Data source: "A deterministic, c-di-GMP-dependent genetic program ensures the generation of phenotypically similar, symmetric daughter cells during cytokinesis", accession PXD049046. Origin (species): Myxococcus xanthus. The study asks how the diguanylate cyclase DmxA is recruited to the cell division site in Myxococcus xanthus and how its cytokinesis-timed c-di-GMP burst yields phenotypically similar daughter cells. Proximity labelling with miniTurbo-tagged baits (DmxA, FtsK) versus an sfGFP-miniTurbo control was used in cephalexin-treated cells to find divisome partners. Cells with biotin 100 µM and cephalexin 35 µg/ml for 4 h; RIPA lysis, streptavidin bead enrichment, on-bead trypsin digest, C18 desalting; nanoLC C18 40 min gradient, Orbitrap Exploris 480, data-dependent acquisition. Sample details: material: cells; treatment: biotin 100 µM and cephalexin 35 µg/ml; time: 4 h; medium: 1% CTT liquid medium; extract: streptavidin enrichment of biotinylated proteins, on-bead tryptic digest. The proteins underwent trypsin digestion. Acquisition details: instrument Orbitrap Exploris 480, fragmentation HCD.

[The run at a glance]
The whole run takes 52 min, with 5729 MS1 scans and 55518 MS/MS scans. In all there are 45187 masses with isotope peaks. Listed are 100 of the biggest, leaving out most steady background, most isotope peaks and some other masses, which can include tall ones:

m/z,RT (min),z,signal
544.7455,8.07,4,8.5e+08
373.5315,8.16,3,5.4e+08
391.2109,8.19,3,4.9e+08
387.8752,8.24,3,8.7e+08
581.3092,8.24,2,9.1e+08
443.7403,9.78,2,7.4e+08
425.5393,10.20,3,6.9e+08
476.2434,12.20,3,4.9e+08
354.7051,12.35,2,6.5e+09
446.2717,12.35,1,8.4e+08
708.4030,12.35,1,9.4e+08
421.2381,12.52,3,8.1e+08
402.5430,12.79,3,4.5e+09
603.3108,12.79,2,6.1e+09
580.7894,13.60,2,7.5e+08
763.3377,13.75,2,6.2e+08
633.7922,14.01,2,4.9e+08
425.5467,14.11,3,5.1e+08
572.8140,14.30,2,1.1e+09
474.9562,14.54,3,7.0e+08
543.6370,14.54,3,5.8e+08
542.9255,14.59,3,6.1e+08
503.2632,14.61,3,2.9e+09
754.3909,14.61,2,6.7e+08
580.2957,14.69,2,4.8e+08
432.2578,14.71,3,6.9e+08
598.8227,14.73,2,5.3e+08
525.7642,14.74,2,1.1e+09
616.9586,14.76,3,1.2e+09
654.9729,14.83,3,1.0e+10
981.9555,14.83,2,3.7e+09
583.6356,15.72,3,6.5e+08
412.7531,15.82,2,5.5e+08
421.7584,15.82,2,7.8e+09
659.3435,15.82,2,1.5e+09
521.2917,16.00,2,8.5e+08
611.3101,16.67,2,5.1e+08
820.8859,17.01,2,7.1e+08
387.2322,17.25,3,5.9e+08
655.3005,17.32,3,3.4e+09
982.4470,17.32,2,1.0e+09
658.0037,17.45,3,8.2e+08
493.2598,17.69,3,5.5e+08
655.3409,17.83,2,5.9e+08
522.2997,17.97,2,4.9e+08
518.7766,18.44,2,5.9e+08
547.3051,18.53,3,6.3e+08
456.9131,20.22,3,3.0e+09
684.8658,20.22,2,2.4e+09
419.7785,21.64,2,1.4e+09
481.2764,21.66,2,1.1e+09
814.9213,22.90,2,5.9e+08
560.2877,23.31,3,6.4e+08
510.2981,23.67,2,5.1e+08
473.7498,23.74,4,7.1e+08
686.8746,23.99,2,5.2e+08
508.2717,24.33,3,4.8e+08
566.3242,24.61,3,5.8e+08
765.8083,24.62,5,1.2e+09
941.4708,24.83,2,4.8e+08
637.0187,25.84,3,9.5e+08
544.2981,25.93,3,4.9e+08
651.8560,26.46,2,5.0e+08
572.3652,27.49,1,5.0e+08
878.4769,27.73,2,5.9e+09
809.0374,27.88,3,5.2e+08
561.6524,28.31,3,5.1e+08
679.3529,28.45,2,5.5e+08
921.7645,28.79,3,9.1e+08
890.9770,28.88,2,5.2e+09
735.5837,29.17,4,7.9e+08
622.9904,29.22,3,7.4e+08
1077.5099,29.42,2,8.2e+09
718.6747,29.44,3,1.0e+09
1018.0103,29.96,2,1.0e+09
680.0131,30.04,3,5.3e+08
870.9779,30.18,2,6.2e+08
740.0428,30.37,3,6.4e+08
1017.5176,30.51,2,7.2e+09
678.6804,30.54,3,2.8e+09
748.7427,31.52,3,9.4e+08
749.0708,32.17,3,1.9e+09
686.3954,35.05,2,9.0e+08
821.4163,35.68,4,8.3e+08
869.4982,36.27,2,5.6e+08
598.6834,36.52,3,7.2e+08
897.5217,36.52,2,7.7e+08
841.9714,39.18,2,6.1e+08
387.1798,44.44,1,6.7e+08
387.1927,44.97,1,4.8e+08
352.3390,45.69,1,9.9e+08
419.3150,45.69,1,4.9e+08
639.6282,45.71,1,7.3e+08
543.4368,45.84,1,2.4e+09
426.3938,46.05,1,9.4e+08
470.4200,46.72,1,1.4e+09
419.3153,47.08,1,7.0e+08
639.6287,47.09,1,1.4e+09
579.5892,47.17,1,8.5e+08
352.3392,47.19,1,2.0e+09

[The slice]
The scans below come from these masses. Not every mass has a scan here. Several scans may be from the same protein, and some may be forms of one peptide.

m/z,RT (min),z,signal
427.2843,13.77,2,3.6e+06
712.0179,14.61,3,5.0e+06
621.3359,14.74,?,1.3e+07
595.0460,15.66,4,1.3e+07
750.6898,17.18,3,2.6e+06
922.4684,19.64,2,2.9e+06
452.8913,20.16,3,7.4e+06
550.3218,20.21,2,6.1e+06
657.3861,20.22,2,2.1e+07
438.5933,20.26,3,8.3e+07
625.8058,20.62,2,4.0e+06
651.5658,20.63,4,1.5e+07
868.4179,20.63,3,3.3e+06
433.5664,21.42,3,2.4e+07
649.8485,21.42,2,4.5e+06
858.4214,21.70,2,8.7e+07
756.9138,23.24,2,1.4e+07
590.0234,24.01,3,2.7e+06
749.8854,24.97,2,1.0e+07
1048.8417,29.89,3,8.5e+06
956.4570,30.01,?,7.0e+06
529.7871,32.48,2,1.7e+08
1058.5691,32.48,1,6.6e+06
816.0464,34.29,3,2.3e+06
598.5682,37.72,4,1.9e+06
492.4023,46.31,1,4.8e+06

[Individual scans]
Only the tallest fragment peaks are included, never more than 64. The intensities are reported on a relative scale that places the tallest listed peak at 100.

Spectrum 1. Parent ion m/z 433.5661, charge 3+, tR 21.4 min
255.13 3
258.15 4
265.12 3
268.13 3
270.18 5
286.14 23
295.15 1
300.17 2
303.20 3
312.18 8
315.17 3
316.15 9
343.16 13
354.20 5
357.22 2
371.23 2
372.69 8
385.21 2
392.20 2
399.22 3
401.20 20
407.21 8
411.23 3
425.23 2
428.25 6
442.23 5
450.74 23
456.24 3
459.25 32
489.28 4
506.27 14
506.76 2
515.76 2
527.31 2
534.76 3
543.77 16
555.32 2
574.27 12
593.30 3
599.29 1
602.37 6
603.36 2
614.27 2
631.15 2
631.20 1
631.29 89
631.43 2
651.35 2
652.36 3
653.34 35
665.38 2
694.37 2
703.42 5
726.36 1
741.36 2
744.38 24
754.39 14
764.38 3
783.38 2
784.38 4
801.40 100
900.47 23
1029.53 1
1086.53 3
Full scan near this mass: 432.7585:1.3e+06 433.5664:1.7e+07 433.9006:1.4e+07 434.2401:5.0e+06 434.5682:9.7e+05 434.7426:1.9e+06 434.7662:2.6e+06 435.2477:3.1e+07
First choice: LVGEVGLGDFHR - high, 99%
Protein: Acetyltransferase, GNAT family (MXAN_5306, Q1D1L6)
Fragment ions:
801.40  y7
631.29  y5
459.25  y3
744.38  y6
900.47  y8
450.74  y8++
286.14  int VGE
401.20  y7++
543.77  y10++
343.16  int GEVG
574.27  y4
316.15  y5++
312.18  y2
372.69  y6++
270.18  b3
784.38  y7-NH3
399.22  b4
593.30  y11++
1086.53  y10
268.13  int VGE-H2O
534.76  y10-H2O++
614.27  y5-NH3
555.32  b6
783.38  y7-H2O
392.20  y7-H2O++
371.23  a4
295.15  y2-NH3

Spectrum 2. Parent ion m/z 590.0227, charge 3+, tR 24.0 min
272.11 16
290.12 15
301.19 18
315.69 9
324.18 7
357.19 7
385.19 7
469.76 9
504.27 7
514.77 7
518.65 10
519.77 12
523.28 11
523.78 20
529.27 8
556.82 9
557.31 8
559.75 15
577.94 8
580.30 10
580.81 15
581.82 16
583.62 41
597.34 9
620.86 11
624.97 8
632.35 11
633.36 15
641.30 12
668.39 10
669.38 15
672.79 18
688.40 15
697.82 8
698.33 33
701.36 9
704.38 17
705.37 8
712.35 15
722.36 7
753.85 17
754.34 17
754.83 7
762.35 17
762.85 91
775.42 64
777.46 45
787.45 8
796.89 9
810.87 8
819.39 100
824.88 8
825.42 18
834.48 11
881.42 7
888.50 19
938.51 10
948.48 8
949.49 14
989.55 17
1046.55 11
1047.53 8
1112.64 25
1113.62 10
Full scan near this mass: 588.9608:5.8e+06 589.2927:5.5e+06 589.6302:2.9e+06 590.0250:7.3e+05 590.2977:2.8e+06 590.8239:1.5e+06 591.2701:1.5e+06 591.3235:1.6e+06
First choice: TLSIIKPDGLEKGVIGK - low, 60%; or other - low, 40%
Protein: Nucleoside diphosphate kinase (ndk, P15266), if the peptide is right
Fragment ions:
777.46  y15++
1112.64  y11
620.86  y12++
518.65  y15+++
668.39  b13-NH3++
556.82  y11++

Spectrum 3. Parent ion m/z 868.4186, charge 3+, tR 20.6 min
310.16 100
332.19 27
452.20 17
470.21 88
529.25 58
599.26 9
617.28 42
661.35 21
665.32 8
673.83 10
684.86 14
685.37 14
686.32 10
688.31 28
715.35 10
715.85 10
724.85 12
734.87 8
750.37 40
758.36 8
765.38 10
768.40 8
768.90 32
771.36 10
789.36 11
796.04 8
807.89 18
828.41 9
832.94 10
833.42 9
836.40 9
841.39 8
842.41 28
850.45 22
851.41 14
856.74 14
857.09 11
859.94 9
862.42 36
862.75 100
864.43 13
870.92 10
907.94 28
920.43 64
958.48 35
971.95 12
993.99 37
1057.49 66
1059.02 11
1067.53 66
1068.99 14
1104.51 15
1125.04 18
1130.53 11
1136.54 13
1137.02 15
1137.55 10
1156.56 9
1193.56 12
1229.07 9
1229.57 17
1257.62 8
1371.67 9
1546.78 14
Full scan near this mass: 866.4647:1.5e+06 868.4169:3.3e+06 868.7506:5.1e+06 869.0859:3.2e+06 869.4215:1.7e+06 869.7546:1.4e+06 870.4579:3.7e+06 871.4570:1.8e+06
First choice: K(bio)DFATSIDKNTVHGSDSLENAK - fairly high, 90%
Protein: Nucleoside diphosphate kinase (ndk, P15266)
Fragment ions:
862.75  p-NH3+++
470.21  b2
1057.49  y10
1067.53  y20++
920.43  y9
529.25  y10++
617.28  b3
750.37  y14++
993.99  y19++
862.42  p-H2O+++
958.48  y18++
842.41  b13++
907.94  y17++
688.31  b4
332.19  y3
661.35  y6
807.89  y15++
1125.04  y21++
452.20  b2-H2O
1229.57  b21++ 13C
1104.51  b8
1546.78  b12
1136.54  b19++
864.43  y16++
1193.56  b20++
971.95  b16++
1059.02  y20-NH3++
789.36  b5
715.85  b11-NH3++
771.36  b5-H2O
870.92  b14++
765.38  b12-NH3++
686.32  y13++
715.35  b11-H2O++
673.83  b10++
833.42  b13-H2O++
1229.07  b21++
599.26  b3-H2O
1156.56  y11
1371.67  y13
758.36  y7-H2O
1257.62  y12
665.32  b10-NH3++

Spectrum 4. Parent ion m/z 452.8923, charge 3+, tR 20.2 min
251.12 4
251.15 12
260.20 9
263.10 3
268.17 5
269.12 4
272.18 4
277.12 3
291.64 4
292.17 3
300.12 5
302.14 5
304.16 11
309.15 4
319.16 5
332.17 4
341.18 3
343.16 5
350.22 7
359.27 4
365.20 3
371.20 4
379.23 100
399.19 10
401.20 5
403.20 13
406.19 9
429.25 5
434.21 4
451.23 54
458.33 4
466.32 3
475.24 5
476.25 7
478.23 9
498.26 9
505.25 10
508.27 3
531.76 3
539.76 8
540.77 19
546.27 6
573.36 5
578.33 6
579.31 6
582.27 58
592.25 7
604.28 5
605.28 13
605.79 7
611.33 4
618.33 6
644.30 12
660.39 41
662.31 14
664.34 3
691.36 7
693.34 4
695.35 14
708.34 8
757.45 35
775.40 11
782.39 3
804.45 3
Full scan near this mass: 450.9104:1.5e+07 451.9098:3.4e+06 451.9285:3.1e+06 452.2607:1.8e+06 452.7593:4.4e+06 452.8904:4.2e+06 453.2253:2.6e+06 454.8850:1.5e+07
First choice: YKGEPSLMFER - high, 99%
Protein: Acetyltransferase, GNAT family (MXAN_5306, Q1D1L6)
Fragment ions:
582.27  y4
451.23  y3
662.31  b6
695.35  y5
644.30  b6-H2O
304.16  y2
775.40  b7
478.23  b4
291.64  y4++
332.17  int SLM
434.21  y3-NH3
782.39  y6
292.17  b2

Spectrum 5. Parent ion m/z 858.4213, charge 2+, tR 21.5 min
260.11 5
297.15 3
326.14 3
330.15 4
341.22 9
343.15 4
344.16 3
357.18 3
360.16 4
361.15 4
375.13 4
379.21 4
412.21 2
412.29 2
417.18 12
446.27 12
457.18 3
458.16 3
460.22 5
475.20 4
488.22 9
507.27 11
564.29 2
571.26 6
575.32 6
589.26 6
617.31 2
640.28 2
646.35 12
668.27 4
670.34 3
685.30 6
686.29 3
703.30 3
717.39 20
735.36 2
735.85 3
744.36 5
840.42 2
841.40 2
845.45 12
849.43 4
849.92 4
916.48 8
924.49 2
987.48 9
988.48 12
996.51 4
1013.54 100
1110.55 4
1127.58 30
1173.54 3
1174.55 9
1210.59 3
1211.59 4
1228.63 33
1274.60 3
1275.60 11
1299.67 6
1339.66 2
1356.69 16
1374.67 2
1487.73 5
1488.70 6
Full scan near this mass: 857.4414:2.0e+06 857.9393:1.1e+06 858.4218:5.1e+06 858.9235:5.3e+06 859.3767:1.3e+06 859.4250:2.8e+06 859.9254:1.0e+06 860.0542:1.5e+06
First choice: DIMGATNPAQAAEGTIR - high, 99%
Protein: Nucleoside diphosphate kinase (ndk, P15266)
Fragment ions:
1013.54  y10
1228.63  y12
1127.58  y11
717.39  y7
1356.69  y14
646.35  y6
417.18  b4
446.27  y4
845.45  y8
507.27  y10++
488.22  b5
916.48  y9
1299.67  y13
575.32  y5
571.26  b6-H2O
589.26  b6
685.30  b7-H2O
460.22  a5
744.36  y15++
1487.73  y15
260.11  int MGA
1211.59  y12-NH3
849.92  p-NH3++
360.16  b3
361.15  int MGAT
1110.55  y11-NH3
996.51  y10-NH3
686.29  b7-NH3
703.30  b7
344.16  int GATN
297.15  int PAQ
735.85  y15-NH3++
564.29  y11++
735.36  y15-H2O++
1339.66  y14-NH3
Further peaks fit a co-eluting peptide: ILNVTGEPVDEM(ox)GPVK, charge 2, m/z 857.44; its peaks: b3 341.22, y9 987.48, y11 1173.54, y12 1274.60

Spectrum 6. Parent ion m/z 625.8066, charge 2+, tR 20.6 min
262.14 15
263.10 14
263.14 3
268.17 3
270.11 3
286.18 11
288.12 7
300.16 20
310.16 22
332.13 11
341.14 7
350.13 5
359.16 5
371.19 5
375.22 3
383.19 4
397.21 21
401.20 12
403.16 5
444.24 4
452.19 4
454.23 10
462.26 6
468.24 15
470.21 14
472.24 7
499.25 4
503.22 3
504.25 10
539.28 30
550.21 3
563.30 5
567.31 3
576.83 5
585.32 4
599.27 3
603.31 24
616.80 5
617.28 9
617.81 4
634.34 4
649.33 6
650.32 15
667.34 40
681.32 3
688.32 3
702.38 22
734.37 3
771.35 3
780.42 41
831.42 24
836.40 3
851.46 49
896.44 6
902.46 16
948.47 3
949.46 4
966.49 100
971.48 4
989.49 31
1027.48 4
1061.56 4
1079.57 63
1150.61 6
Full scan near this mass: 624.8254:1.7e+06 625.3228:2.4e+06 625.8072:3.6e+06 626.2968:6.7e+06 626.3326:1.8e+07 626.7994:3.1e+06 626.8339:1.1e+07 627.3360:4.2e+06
First choice: K(bio)DFATSIDK - low, 40%; or other - low, 60%
Protein: Nucleoside diphosphate kinase (ndk, P15266), if the peptide is right
Fragment ions:
989.49  b7
262.14  y2
470.21  b2
617.28  b3
462.26  y4
896.44  y8
563.30  y5
616.80  p-H2O++
634.34  y6
452.19  b2-H2O
971.48  b7-H2O
444.24  y4-H2O
771.35  b5-H2O
688.32  b4
599.27  b3-H2O
375.22  y3

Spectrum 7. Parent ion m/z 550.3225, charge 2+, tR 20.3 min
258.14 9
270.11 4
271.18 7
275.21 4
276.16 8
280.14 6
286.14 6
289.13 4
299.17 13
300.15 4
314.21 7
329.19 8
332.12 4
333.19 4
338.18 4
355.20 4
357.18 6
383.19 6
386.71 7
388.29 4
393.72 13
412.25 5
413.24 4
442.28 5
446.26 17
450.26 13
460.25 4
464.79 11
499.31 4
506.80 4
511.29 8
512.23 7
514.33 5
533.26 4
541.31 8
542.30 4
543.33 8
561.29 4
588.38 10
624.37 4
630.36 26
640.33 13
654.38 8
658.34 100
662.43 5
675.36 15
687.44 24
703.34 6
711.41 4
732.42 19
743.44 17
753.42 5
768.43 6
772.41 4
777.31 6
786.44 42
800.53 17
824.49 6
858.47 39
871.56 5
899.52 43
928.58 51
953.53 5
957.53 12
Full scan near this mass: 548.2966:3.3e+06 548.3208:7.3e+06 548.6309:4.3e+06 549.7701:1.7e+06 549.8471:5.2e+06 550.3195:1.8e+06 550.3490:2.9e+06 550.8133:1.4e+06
First choice: SIIKPDGLEK - high, 99%
Protein: Nucleoside diphosphate kinase (ndk, P15266)
Fragment ions:
658.34  y6
899.52  y8
786.44  y7
446.26  y4
450.26  y8++
640.33  y6-H2O
393.72  y7++
258.14  y2-H2O
276.16  y2
654.38  b6
314.21  b3
768.43  y7-H2O
824.49  b8
286.14  int DGL
383.19  int PDGL
953.53  b9
270.11  int PDG
506.80  y9++
711.41  b7
561.29  y5

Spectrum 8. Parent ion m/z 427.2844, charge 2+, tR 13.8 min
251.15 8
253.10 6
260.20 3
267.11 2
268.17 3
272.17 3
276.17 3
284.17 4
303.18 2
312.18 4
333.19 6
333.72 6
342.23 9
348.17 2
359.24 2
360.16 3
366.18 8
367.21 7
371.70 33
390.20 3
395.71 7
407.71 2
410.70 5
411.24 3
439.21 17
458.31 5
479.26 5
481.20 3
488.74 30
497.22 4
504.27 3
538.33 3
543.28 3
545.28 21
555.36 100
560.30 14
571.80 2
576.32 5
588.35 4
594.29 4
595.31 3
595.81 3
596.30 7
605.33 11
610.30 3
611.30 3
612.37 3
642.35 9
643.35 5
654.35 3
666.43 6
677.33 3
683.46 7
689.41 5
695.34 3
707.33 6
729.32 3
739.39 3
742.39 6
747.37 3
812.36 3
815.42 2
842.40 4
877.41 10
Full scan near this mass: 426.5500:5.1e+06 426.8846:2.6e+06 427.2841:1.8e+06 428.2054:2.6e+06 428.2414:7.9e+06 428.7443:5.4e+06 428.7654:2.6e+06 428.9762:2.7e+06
First choice: GLKPVAIR - high, 98%
Protein: Nucleoside diphosphate kinase (ndk, P15266)
Fragment ions:
555.36  y5
342.23  y6++
683.46  y6
666.43  y6-NH3
333.72  y6-NH3++
458.31  y4
268.17  int PVA
538.33  y5-NH3
359.24  y3
Further peaks fit a co-eluting peptide: IHDLMVK, charge 2, m/z 428.24; its peaks: b2 251.15, b3 366.18, b4 479.26, y5 605.33, b5 610.30, y6 742.39

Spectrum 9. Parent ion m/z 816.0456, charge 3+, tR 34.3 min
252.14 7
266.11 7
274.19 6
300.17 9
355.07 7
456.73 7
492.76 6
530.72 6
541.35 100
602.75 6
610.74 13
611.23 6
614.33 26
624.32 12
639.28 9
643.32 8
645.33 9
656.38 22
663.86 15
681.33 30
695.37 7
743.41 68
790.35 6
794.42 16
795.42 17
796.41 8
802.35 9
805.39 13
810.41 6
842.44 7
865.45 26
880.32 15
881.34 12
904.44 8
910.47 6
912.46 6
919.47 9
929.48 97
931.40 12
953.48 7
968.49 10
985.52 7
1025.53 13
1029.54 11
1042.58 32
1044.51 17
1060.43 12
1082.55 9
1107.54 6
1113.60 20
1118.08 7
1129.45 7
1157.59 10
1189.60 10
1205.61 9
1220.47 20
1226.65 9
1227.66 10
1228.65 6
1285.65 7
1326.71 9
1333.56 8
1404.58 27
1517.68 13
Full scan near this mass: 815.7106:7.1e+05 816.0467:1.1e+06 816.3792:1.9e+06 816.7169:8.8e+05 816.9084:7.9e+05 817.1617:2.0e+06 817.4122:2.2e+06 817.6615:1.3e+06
First choice: GHSLEDYEEC(cam)LALWSDPAVVR - high, 99%
Protein: Acetyltransferase, GNAT family (MXAN_5306, Q1D1L6)
Fragment ions:
541.35  y5
929.48  y8
743.41  y7
1042.58  y9
1404.58  b12
656.38  y6
1220.47  b10
1113.60  y10
610.74  b10++
1025.53  y9-NH3
1517.68  b13
931.40  b8
1060.43  b9
639.28  b6
802.35  b7
1333.56  b11
904.44  y15++
456.73  y8-NH3++
530.72  b9++
274.19  y2
912.46  y8-NH3
Further peaks fit a co-eluting peptide: NPADLVIDHSVQIDSFATSAAFK, charge 3, m/z 816.08; its peaks: y8 842.44, y10 1044.51, y11 1157.59, y12 1285.65

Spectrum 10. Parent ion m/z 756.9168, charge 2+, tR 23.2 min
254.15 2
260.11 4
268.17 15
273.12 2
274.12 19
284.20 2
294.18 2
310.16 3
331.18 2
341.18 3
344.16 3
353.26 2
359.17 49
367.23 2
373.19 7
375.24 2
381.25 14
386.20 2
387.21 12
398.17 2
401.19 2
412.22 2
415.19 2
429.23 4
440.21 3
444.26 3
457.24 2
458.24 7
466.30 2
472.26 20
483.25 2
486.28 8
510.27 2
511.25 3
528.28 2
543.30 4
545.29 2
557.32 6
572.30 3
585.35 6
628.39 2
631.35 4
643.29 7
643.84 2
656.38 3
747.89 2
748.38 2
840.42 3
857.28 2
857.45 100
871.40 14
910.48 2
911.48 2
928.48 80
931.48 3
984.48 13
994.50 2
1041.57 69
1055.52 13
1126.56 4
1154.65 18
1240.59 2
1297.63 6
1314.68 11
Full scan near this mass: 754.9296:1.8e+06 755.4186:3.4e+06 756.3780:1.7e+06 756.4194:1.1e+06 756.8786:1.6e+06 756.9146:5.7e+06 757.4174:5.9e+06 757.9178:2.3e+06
First choice: VVC(cam)IIAPENAASIR - high, 99%
Protein: Acetyltransferase, GNAT family (MXAN_5306, Q1D1L6)
Fragment ions:
857.45  y8
928.48  y9
1041.57  y10
359.17  b3
472.26  b4
274.12  int C(cam)I
1154.65  y11
387.21  int C(cam)II
1314.68  y12
486.28  int VC(cam)II
458.24  int C(cam)IIA
373.19  int VC(cam)I
585.35  b5
260.11  int VC(cam)
429.23  y8++
631.35  y6
344.16  int NAAS
656.38  b6
840.42  y8-NH3
331.18  a3
375.24  y3
910.48  y9-H2O
628.39  a6

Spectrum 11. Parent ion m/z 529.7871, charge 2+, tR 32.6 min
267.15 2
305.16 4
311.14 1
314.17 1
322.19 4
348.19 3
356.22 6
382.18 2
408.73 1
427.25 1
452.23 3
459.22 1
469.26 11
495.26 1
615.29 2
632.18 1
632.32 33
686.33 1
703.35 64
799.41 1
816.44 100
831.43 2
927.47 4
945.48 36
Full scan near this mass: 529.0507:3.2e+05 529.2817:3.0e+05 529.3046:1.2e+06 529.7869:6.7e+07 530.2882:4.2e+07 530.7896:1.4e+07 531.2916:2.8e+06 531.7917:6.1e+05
First choice: IEIAYFFR - high, 99%
Protein: Nucleoside diphosphate kinase (ndk, P15266)
Fragment ions:
816.44  y6
703.35  y5
945.48  y7
632.32  y4
469.26  y3
356.22  b3
305.16  y2-NH3
927.47  y7-H2O
322.19  y2
452.23  y3-NH3
348.19  int IAY
382.18  int AYF
615.29  y4-NH3
799.41  y6-NH3
314.17  int EIA
427.25  b4
311.14  int YF
686.33  y5-NH3
495.26  int IAYF
408.73  y6++

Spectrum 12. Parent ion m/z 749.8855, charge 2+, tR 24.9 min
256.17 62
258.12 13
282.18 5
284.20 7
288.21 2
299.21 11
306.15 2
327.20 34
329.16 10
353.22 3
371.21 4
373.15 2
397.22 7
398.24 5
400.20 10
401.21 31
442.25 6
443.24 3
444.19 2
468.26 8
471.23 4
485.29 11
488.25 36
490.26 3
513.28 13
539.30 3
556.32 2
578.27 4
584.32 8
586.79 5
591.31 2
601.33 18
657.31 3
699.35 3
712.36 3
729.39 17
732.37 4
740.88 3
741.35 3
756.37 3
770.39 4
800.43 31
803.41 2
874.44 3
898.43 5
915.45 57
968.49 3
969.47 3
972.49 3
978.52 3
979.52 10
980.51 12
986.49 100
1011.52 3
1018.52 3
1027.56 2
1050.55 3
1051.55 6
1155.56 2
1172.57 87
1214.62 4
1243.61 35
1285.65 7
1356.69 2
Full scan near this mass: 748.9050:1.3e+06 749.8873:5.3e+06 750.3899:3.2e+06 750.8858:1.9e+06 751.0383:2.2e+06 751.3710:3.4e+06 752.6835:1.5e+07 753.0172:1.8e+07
First choice: AALAWADAQLSPER - high, 99%
Protein: Acetyltransferase, GNAT family (MXAN_5306, Q1D1L6)
Fragment ions:
986.49  y9
1172.57  y10
256.17  b3
915.45  y8
488.25  y4
1243.61  y11
327.20  b4
800.43  y7
401.21  y3
601.33  y5
729.39  y6
513.28  b5
258.12  int AW
485.29  a5
299.21  a4
329.16  int AWA
584.32  b6
442.25  int ALAW
586.79  y10++
898.43  b9
578.27  y10-NH3++
371.21  int LAW
770.39  b8
740.88  p-H2O++
1011.52  b10
712.36  y6-NH3
699.35  b7
969.47  y9-NH3
373.15  int WAD
556.32  a6
444.19  int AWAD
1356.69  y12

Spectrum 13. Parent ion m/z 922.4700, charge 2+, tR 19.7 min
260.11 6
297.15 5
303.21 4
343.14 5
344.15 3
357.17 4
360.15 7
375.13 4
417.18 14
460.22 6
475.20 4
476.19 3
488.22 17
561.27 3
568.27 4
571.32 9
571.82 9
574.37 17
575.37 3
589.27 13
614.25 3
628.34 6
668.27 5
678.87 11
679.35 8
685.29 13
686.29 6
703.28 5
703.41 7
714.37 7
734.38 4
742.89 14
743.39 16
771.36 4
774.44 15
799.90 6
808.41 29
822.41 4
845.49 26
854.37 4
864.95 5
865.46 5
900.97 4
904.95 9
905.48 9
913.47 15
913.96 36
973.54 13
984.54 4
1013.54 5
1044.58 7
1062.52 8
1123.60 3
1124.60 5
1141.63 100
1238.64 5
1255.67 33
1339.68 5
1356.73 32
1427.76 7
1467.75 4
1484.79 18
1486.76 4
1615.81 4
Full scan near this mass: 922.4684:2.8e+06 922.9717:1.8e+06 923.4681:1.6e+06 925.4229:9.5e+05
Against scan 5, this peptide measures about 128.10 Da heavier. Recurring here: scan 5's b3, b4, b5 and b6. Moved by the same mass: that scan's y4 to 574.37 (y5 here), y5 to 703.41 (y6 here), y6 to 774.44 (y7 here), y7 to 845.49 (y8 here), y8 to 973.54 (y9 here).
First choice: DIMGATNPAQAAEGTIRK - high, 99%
Protein: Nucleoside diphosphate kinase (ndk, P15266)
Fragment ions:
1141.63  y11
913.96  p-NH3++
1255.67  y12
1356.73  y13
808.41  y16++
845.49  y8
1484.79  y15
488.22  b5
574.37  y5
743.39  y15++ 13C
913.47  p-H2O++
774.44  y7
417.18  b4
742.89  y15++
973.54  y9
589.27  b6
685.29  b7-H2O
678.87  y13++
571.82  y11++ 13C
571.32  y11++
1044.58  y10
703.41  y6
360.15  b3
714.37  y14++
1427.76  y14
799.90  y16-NH3++
460.22  a5
628.34  y12++
260.11  int MGA
686.29  b7-NH3
1124.60  y11-NH3
864.95  y17++
297.15  int PAQ
1238.64  y12-NH3
1339.68  y13-NH3
1615.81  y16
303.21  y2
734.38  y15-NH3++
1467.75  y15-NH3
854.37  b9-NH3
568.27  int PAQAAE
561.27  a6
344.15  int GATN
1123.60  y11-H2O

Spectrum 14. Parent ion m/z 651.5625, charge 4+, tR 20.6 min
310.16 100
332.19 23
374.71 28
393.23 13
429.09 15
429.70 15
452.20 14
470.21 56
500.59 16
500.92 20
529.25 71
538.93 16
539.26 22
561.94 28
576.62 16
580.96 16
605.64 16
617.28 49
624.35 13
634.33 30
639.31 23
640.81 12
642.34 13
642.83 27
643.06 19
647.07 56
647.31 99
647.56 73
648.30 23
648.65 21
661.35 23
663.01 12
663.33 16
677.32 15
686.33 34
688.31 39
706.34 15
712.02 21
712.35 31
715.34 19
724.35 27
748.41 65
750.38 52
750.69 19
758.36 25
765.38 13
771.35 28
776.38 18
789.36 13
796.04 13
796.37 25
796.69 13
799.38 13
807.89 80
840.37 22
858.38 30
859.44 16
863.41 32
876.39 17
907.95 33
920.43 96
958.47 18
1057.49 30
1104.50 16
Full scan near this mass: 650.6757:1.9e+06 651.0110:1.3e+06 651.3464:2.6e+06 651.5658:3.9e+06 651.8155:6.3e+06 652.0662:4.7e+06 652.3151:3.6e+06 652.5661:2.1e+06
Same neutral mass as scan 3, at another charge and at about the same time. Recurring here: scan 3's y9, y10, y10++, y13++, y14++, y15++, y17++ and y18++.
First choice: K(bio)DFATSIDKNTVHGSDSLENAK - fairly high, 90%
Protein: Nucleoside diphosphate kinase (ndk, P15266)
Fragment ions:
647.31  p-NH3++++
920.43  y9
807.89  y15++
647.56  p-NH3++++ 13C
529.25  y10++
470.21  b2
647.07  p-H2O++++
750.38  y14++
617.28  b3
688.31  b4
686.33  y13++
907.95  y17++
863.41  y8
712.35  y20+++ 13C
1057.49  y10
858.38  b6-H2O
561.94  b13+++
771.35  b5-H2O
724.35  b11++
758.36  y7-H2O
648.30  b16+++
639.31  y18+++
332.19  y3
661.35  y6
539.26  y15+++ 13C
712.02  y20+++
500.92  y14+++ 13C
715.34  b11-H2O++
776.38  y7
958.47  y18++
876.39  b6
605.64  y17+++
538.93  y15+++
576.62  y16+++
500.59  y14+++
580.96  b14+++
1104.50  b8
429.70  b6-H2O++
677.32  b17+++
452.20  b2-H2O
789.36  b5
796.04  b20+++
799.38  y15-NH3++

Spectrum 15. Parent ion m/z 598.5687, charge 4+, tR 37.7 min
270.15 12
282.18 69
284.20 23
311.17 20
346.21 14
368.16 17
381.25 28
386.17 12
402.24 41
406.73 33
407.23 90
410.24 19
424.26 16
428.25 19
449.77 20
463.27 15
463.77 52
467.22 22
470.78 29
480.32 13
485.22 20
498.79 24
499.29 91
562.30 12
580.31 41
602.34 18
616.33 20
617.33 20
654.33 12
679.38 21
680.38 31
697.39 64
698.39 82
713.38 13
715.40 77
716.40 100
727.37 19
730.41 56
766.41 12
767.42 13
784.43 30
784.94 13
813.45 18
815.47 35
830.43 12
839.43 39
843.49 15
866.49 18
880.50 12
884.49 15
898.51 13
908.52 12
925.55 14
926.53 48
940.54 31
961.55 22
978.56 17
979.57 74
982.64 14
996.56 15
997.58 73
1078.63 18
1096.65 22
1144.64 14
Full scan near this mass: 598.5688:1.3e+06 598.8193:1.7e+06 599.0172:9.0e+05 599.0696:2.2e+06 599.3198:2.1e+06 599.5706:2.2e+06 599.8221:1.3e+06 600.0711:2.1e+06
First choice: unknown

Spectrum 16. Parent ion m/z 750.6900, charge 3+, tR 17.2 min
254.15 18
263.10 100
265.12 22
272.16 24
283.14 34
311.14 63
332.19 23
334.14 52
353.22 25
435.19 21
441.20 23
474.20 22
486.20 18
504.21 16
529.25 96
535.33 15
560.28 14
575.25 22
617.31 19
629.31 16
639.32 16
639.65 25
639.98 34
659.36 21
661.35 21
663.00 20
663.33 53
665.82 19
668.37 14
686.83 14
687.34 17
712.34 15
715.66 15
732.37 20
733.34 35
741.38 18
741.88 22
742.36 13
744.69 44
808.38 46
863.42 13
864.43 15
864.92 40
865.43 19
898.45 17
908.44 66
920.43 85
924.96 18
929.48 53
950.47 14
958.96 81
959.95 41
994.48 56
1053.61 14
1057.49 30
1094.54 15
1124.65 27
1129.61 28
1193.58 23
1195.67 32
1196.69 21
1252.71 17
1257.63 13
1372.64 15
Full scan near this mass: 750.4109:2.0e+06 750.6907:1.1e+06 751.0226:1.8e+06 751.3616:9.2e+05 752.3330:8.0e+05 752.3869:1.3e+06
Relative to scan 14, the neutral mass is about 353.17 Da lighter. Recurring here: that scan's y3, y6, y8, y9, y10 and y10++.
First choice: DFATSIDKN(deam)TVHGSDSLENAK - high, 99%
Protein: Nucleoside diphosphate kinase (ndk, P15266)
Fragment ions:
263.10  b2
529.25  y10++
920.43  y9
958.96  y18++
908.44  y17++
994.48  y19++
663.33  y19+++
334.14  b3
808.38  y15++
744.69  p-H2O+++
959.95  b18++
864.92  y16++
639.98  y18+++ 13C
1057.49  y10
639.65  y18+++
332.19  y3
1193.58  b11
741.88  y14-H2O++
435.19  b4
661.35  y6
665.82  b12++
504.21  b5-H2O
629.31  y12++
1372.64  y13
686.83  y13++
950.47  y18-NH3++
1257.63  y12
742.36  y14-NH3++
863.42  y8

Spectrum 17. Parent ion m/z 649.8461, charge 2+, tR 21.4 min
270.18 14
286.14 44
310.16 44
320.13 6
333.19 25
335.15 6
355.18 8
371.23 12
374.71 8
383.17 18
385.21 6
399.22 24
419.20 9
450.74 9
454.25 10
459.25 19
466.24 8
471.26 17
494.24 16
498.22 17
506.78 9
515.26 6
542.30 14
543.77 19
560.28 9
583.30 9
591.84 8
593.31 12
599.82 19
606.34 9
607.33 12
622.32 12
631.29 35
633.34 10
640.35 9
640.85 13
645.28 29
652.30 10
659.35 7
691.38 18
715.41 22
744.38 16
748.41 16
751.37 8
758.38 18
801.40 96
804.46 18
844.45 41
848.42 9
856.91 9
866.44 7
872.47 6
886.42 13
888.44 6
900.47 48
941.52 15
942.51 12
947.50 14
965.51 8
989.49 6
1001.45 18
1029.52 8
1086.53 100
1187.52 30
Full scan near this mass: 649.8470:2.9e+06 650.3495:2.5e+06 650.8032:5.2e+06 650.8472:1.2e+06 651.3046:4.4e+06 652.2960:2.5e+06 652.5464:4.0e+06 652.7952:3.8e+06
Same neutral mass as scan 1, in a different charge state and at about the same time. The peaks in common include scan 1's y5, y6, y7, y8, y8++, y10, y10++ and y11++.
First choice: LVGEVGLGDFHR - high, 99%
Protein: Acetyltransferase, GNAT family (MXAN_5306, Q1D1L6)
Fragment ions:
1086.53  y10
801.40  y7
900.47  y8
286.14  int VGE
631.29  y5
399.22  b4
459.25  y3
543.77  y10++
744.38  y6
270.18  b3
593.31  y11++
371.23  a4
450.74  y8++
1029.52  y9
320.13  int GDF
515.26  y9++
385.21  int VGEV
Further peaks fit a co-eluting peptide: IGEDQLFYC(cam)R, charge 2, m/z 650.80; its peaks: y3 498.22, y4 645.28, y6 886.42, y7 1001.45, y9 1187.52

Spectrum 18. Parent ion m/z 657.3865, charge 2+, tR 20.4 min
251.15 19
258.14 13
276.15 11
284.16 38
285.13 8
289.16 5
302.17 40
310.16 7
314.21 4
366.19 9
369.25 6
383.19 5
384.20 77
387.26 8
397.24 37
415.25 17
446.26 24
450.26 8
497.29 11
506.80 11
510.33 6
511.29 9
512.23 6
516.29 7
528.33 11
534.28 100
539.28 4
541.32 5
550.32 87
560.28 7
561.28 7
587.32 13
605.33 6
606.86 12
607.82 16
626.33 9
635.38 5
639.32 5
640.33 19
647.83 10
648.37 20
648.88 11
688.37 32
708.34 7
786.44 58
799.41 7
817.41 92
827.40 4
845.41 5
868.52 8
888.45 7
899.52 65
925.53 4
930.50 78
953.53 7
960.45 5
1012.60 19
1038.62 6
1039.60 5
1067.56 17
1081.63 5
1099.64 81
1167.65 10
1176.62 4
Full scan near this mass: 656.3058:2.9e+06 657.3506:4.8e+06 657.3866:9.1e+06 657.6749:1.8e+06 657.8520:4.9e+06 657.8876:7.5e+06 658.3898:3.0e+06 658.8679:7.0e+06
Compared with scan 7, this peptide measures about 214.13 Da heavier. The two peak together, so the shorter may have broken off the longer in the ion source. The peaks in common include scan 7's y2, y4, y7, y8, y8++ and y9++. Moved by the same mass: that scan's b6 to 868.52 (b8 here), b7 to 925.53 (b9 here), b8 to 1038.62 (b10 here), b9 to 1167.65 (b11 here).
First choice: TLSIIKPDGLEK - high, 99%
Protein: Nucleoside diphosphate kinase (ndk, P15266)
Fragment ions:
550.32  y10++
1099.64  y10
899.52  y8
786.44  y7
302.17  b3
284.16  b3-H2O
397.24  b4-H2O
446.26  y4
1012.60  y9
640.33  y6-H2O
415.25  b4
258.14  y2-H2O
606.86  y11++
506.80  y9++
276.15  y2
1167.65  b11
387.26  a4
450.26  y8++
868.52  b8
1038.62  b10
510.33  b5-H2O
383.19  int PDGL
1081.63  y10-H2O
541.32  y10-H2O++
925.53  b9
314.21  int LSI
Further peaks fit a co-eluting peptide: VFHIETALNNR, charge 2, m/z 657.35; its peaks: y2 289.16, b3 384.20, b4 497.29, y5 587.32, b5 626.33, y6 688.37, y7 817.41, y8 930.50, y9 1067.56

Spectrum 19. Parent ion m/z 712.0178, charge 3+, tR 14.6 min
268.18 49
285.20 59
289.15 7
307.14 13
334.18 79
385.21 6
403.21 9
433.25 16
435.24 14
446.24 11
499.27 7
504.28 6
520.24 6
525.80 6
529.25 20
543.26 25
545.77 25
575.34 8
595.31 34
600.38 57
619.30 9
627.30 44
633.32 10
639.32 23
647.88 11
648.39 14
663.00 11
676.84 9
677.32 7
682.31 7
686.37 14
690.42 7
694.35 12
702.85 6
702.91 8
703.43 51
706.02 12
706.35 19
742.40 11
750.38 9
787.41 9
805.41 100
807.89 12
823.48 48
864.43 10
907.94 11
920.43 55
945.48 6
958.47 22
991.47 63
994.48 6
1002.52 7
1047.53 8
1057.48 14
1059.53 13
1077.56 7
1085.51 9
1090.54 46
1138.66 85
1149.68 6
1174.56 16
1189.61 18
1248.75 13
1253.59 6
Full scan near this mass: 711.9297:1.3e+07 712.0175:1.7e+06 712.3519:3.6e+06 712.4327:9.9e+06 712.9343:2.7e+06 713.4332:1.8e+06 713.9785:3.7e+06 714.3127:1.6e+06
Compared with scan 16, the neutral mass is about 116.02 Da lighter. Shared peaks include that scan's y9, y10 and y10++. Shifted by that mass, divided by the ion's charge: scan 16's b11 to 1077.56 (b10 here), y15++ to 750.38 (y14++ here).
First choice: FATSIDKNTVHGSDSLENAK - fairly high, 90%
Protein: Nucleoside diphosphate kinase (ndk, P15266)
Fragment ions:
920.43  y9
639.32  y18+++
958.47  y18++
529.25  y10++
706.35  p-NH3+++
1057.48  y10
807.89  y15++
706.02  p-H2O+++
907.94  y17++
663.00  y19+++
864.43  y16++
750.38  y14++
677.32  y13-H2O++
1077.56  b10
994.48  b19++
520.24  y10-H2O++

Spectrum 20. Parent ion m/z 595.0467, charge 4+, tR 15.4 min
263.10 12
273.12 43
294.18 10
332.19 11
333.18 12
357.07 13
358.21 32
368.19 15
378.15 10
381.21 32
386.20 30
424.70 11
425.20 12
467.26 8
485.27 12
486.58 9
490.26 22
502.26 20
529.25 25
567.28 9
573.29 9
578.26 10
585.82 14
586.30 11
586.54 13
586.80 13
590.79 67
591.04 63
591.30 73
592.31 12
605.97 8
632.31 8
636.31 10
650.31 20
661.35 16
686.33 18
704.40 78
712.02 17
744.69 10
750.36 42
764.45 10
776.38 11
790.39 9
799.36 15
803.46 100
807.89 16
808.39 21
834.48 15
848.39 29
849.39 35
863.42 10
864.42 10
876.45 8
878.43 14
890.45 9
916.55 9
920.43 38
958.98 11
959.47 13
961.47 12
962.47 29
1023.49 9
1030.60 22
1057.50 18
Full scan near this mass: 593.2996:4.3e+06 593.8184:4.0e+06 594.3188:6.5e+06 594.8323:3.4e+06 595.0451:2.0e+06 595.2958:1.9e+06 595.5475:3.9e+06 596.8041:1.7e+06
Compared with scan 14, this peptide measures about 226.06 Da lighter. The peaks in common include scan 14's y8, y9, y10, y10++, y13++, y14++, y15++ and y20+++. Moved by the same mass, divided by the ion's charge: that scan's b8 to 878.43, b13+++ to 486.58.
First choice: KDFATSIDKNTVHGSDSLENAK - high, 99%
Protein: Nucleoside diphosphate kinase (ndk, P15266)
Fragment ions:
590.79  p-NH3++++
591.04  p-NH3++++ 13C
750.36  y14++
920.43  y9
529.25  y10++
808.39  y15++ 13C
650.31  b6
1057.50  y10
686.33  y13++
712.02  y20+++
807.89  y15++
661.35  y6
799.36  y15-NH3++
878.43  b8
332.19  y3
958.98  b18++
776.38  y7
864.42  y16++
863.42  y8
1023.49  b19++
486.58  b13+++
632.31  b6-H2O

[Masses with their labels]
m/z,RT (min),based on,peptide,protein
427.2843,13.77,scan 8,GLKPVAIR,ndk
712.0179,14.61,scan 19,FATSIDKNTVHGSDSLENAK,ndk
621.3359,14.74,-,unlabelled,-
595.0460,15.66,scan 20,KDFATSIDKNTVHGSDSLENAK,ndk
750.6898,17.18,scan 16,DFATSIDKN(deam)TVHGSDSLENAK,ndk
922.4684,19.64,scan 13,DIMGATNPAQAAEGTIRK,ndk
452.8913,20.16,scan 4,YKGEPSLMFER,"Acetyltransferase, GNAT family (Q1D1L6)"
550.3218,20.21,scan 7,SIIKPDGLEK,ndk
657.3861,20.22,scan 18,TLSIIKPDGLEK,ndk
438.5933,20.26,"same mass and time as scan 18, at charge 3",TLSIIKPDGLEK,ndk
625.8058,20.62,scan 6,K(bio)DFATSIDK (only a guess),"ndk, if the peptide is right"
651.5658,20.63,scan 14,K(bio)DFATSIDKNTVHGSDSLENAK,ndk
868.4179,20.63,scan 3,K(bio)DFATSIDKNTVHGSDSLENAK,ndk
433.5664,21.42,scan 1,LVGEVGLGDFHR,"Acetyltransferase, GNAT family (Q1D1L6)"
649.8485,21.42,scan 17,LVGEVGLGDFHR,"Acetyltransferase, GNAT family (Q1D1L6)"
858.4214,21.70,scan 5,DIMGATNPAQAAEGTIR,ndk
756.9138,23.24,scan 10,VVC(cam)IIAPENAASIR,"Acetyltransferase, GNAT family (Q1D1L6)"
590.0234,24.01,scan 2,TLSIIKPDGLEKGVIGK (uncertain),"ndk, if the peptide is right"
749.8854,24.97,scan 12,AALAWADAQLSPER,"Acetyltransferase, GNAT family (Q1D1L6)"
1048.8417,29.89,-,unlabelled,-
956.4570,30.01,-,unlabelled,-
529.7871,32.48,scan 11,IEIAYFFR,ndk
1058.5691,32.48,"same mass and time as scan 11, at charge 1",IEIAYFFR,ndk
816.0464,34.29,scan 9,GHSLEDYEEC(cam)LALWSDPAVVR,"Acetyltransferase, GNAT family (Q1D1L6)"
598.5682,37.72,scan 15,unlabelled,-
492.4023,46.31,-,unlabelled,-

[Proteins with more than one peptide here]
- Scans 1, 4, 9, 10, 12 and 17: 5 peptides of Acetyltransferase, GNAT family (MXAN_5306, Q1D1L6). These scans cover residues 18-38, 79-90, 122-149 and 164-174 of its 182 residues.
- Scans 3, 5, 7, 8, 11, 13, 14, 16, 18, 19 and 20: 9 peptides of Nucleoside diphosphate kinase (ndk, P15266). These scans cover residues 6-17, 31-38 and 88-134 of its 145 residues. Scans 2 and 6 may belong here too.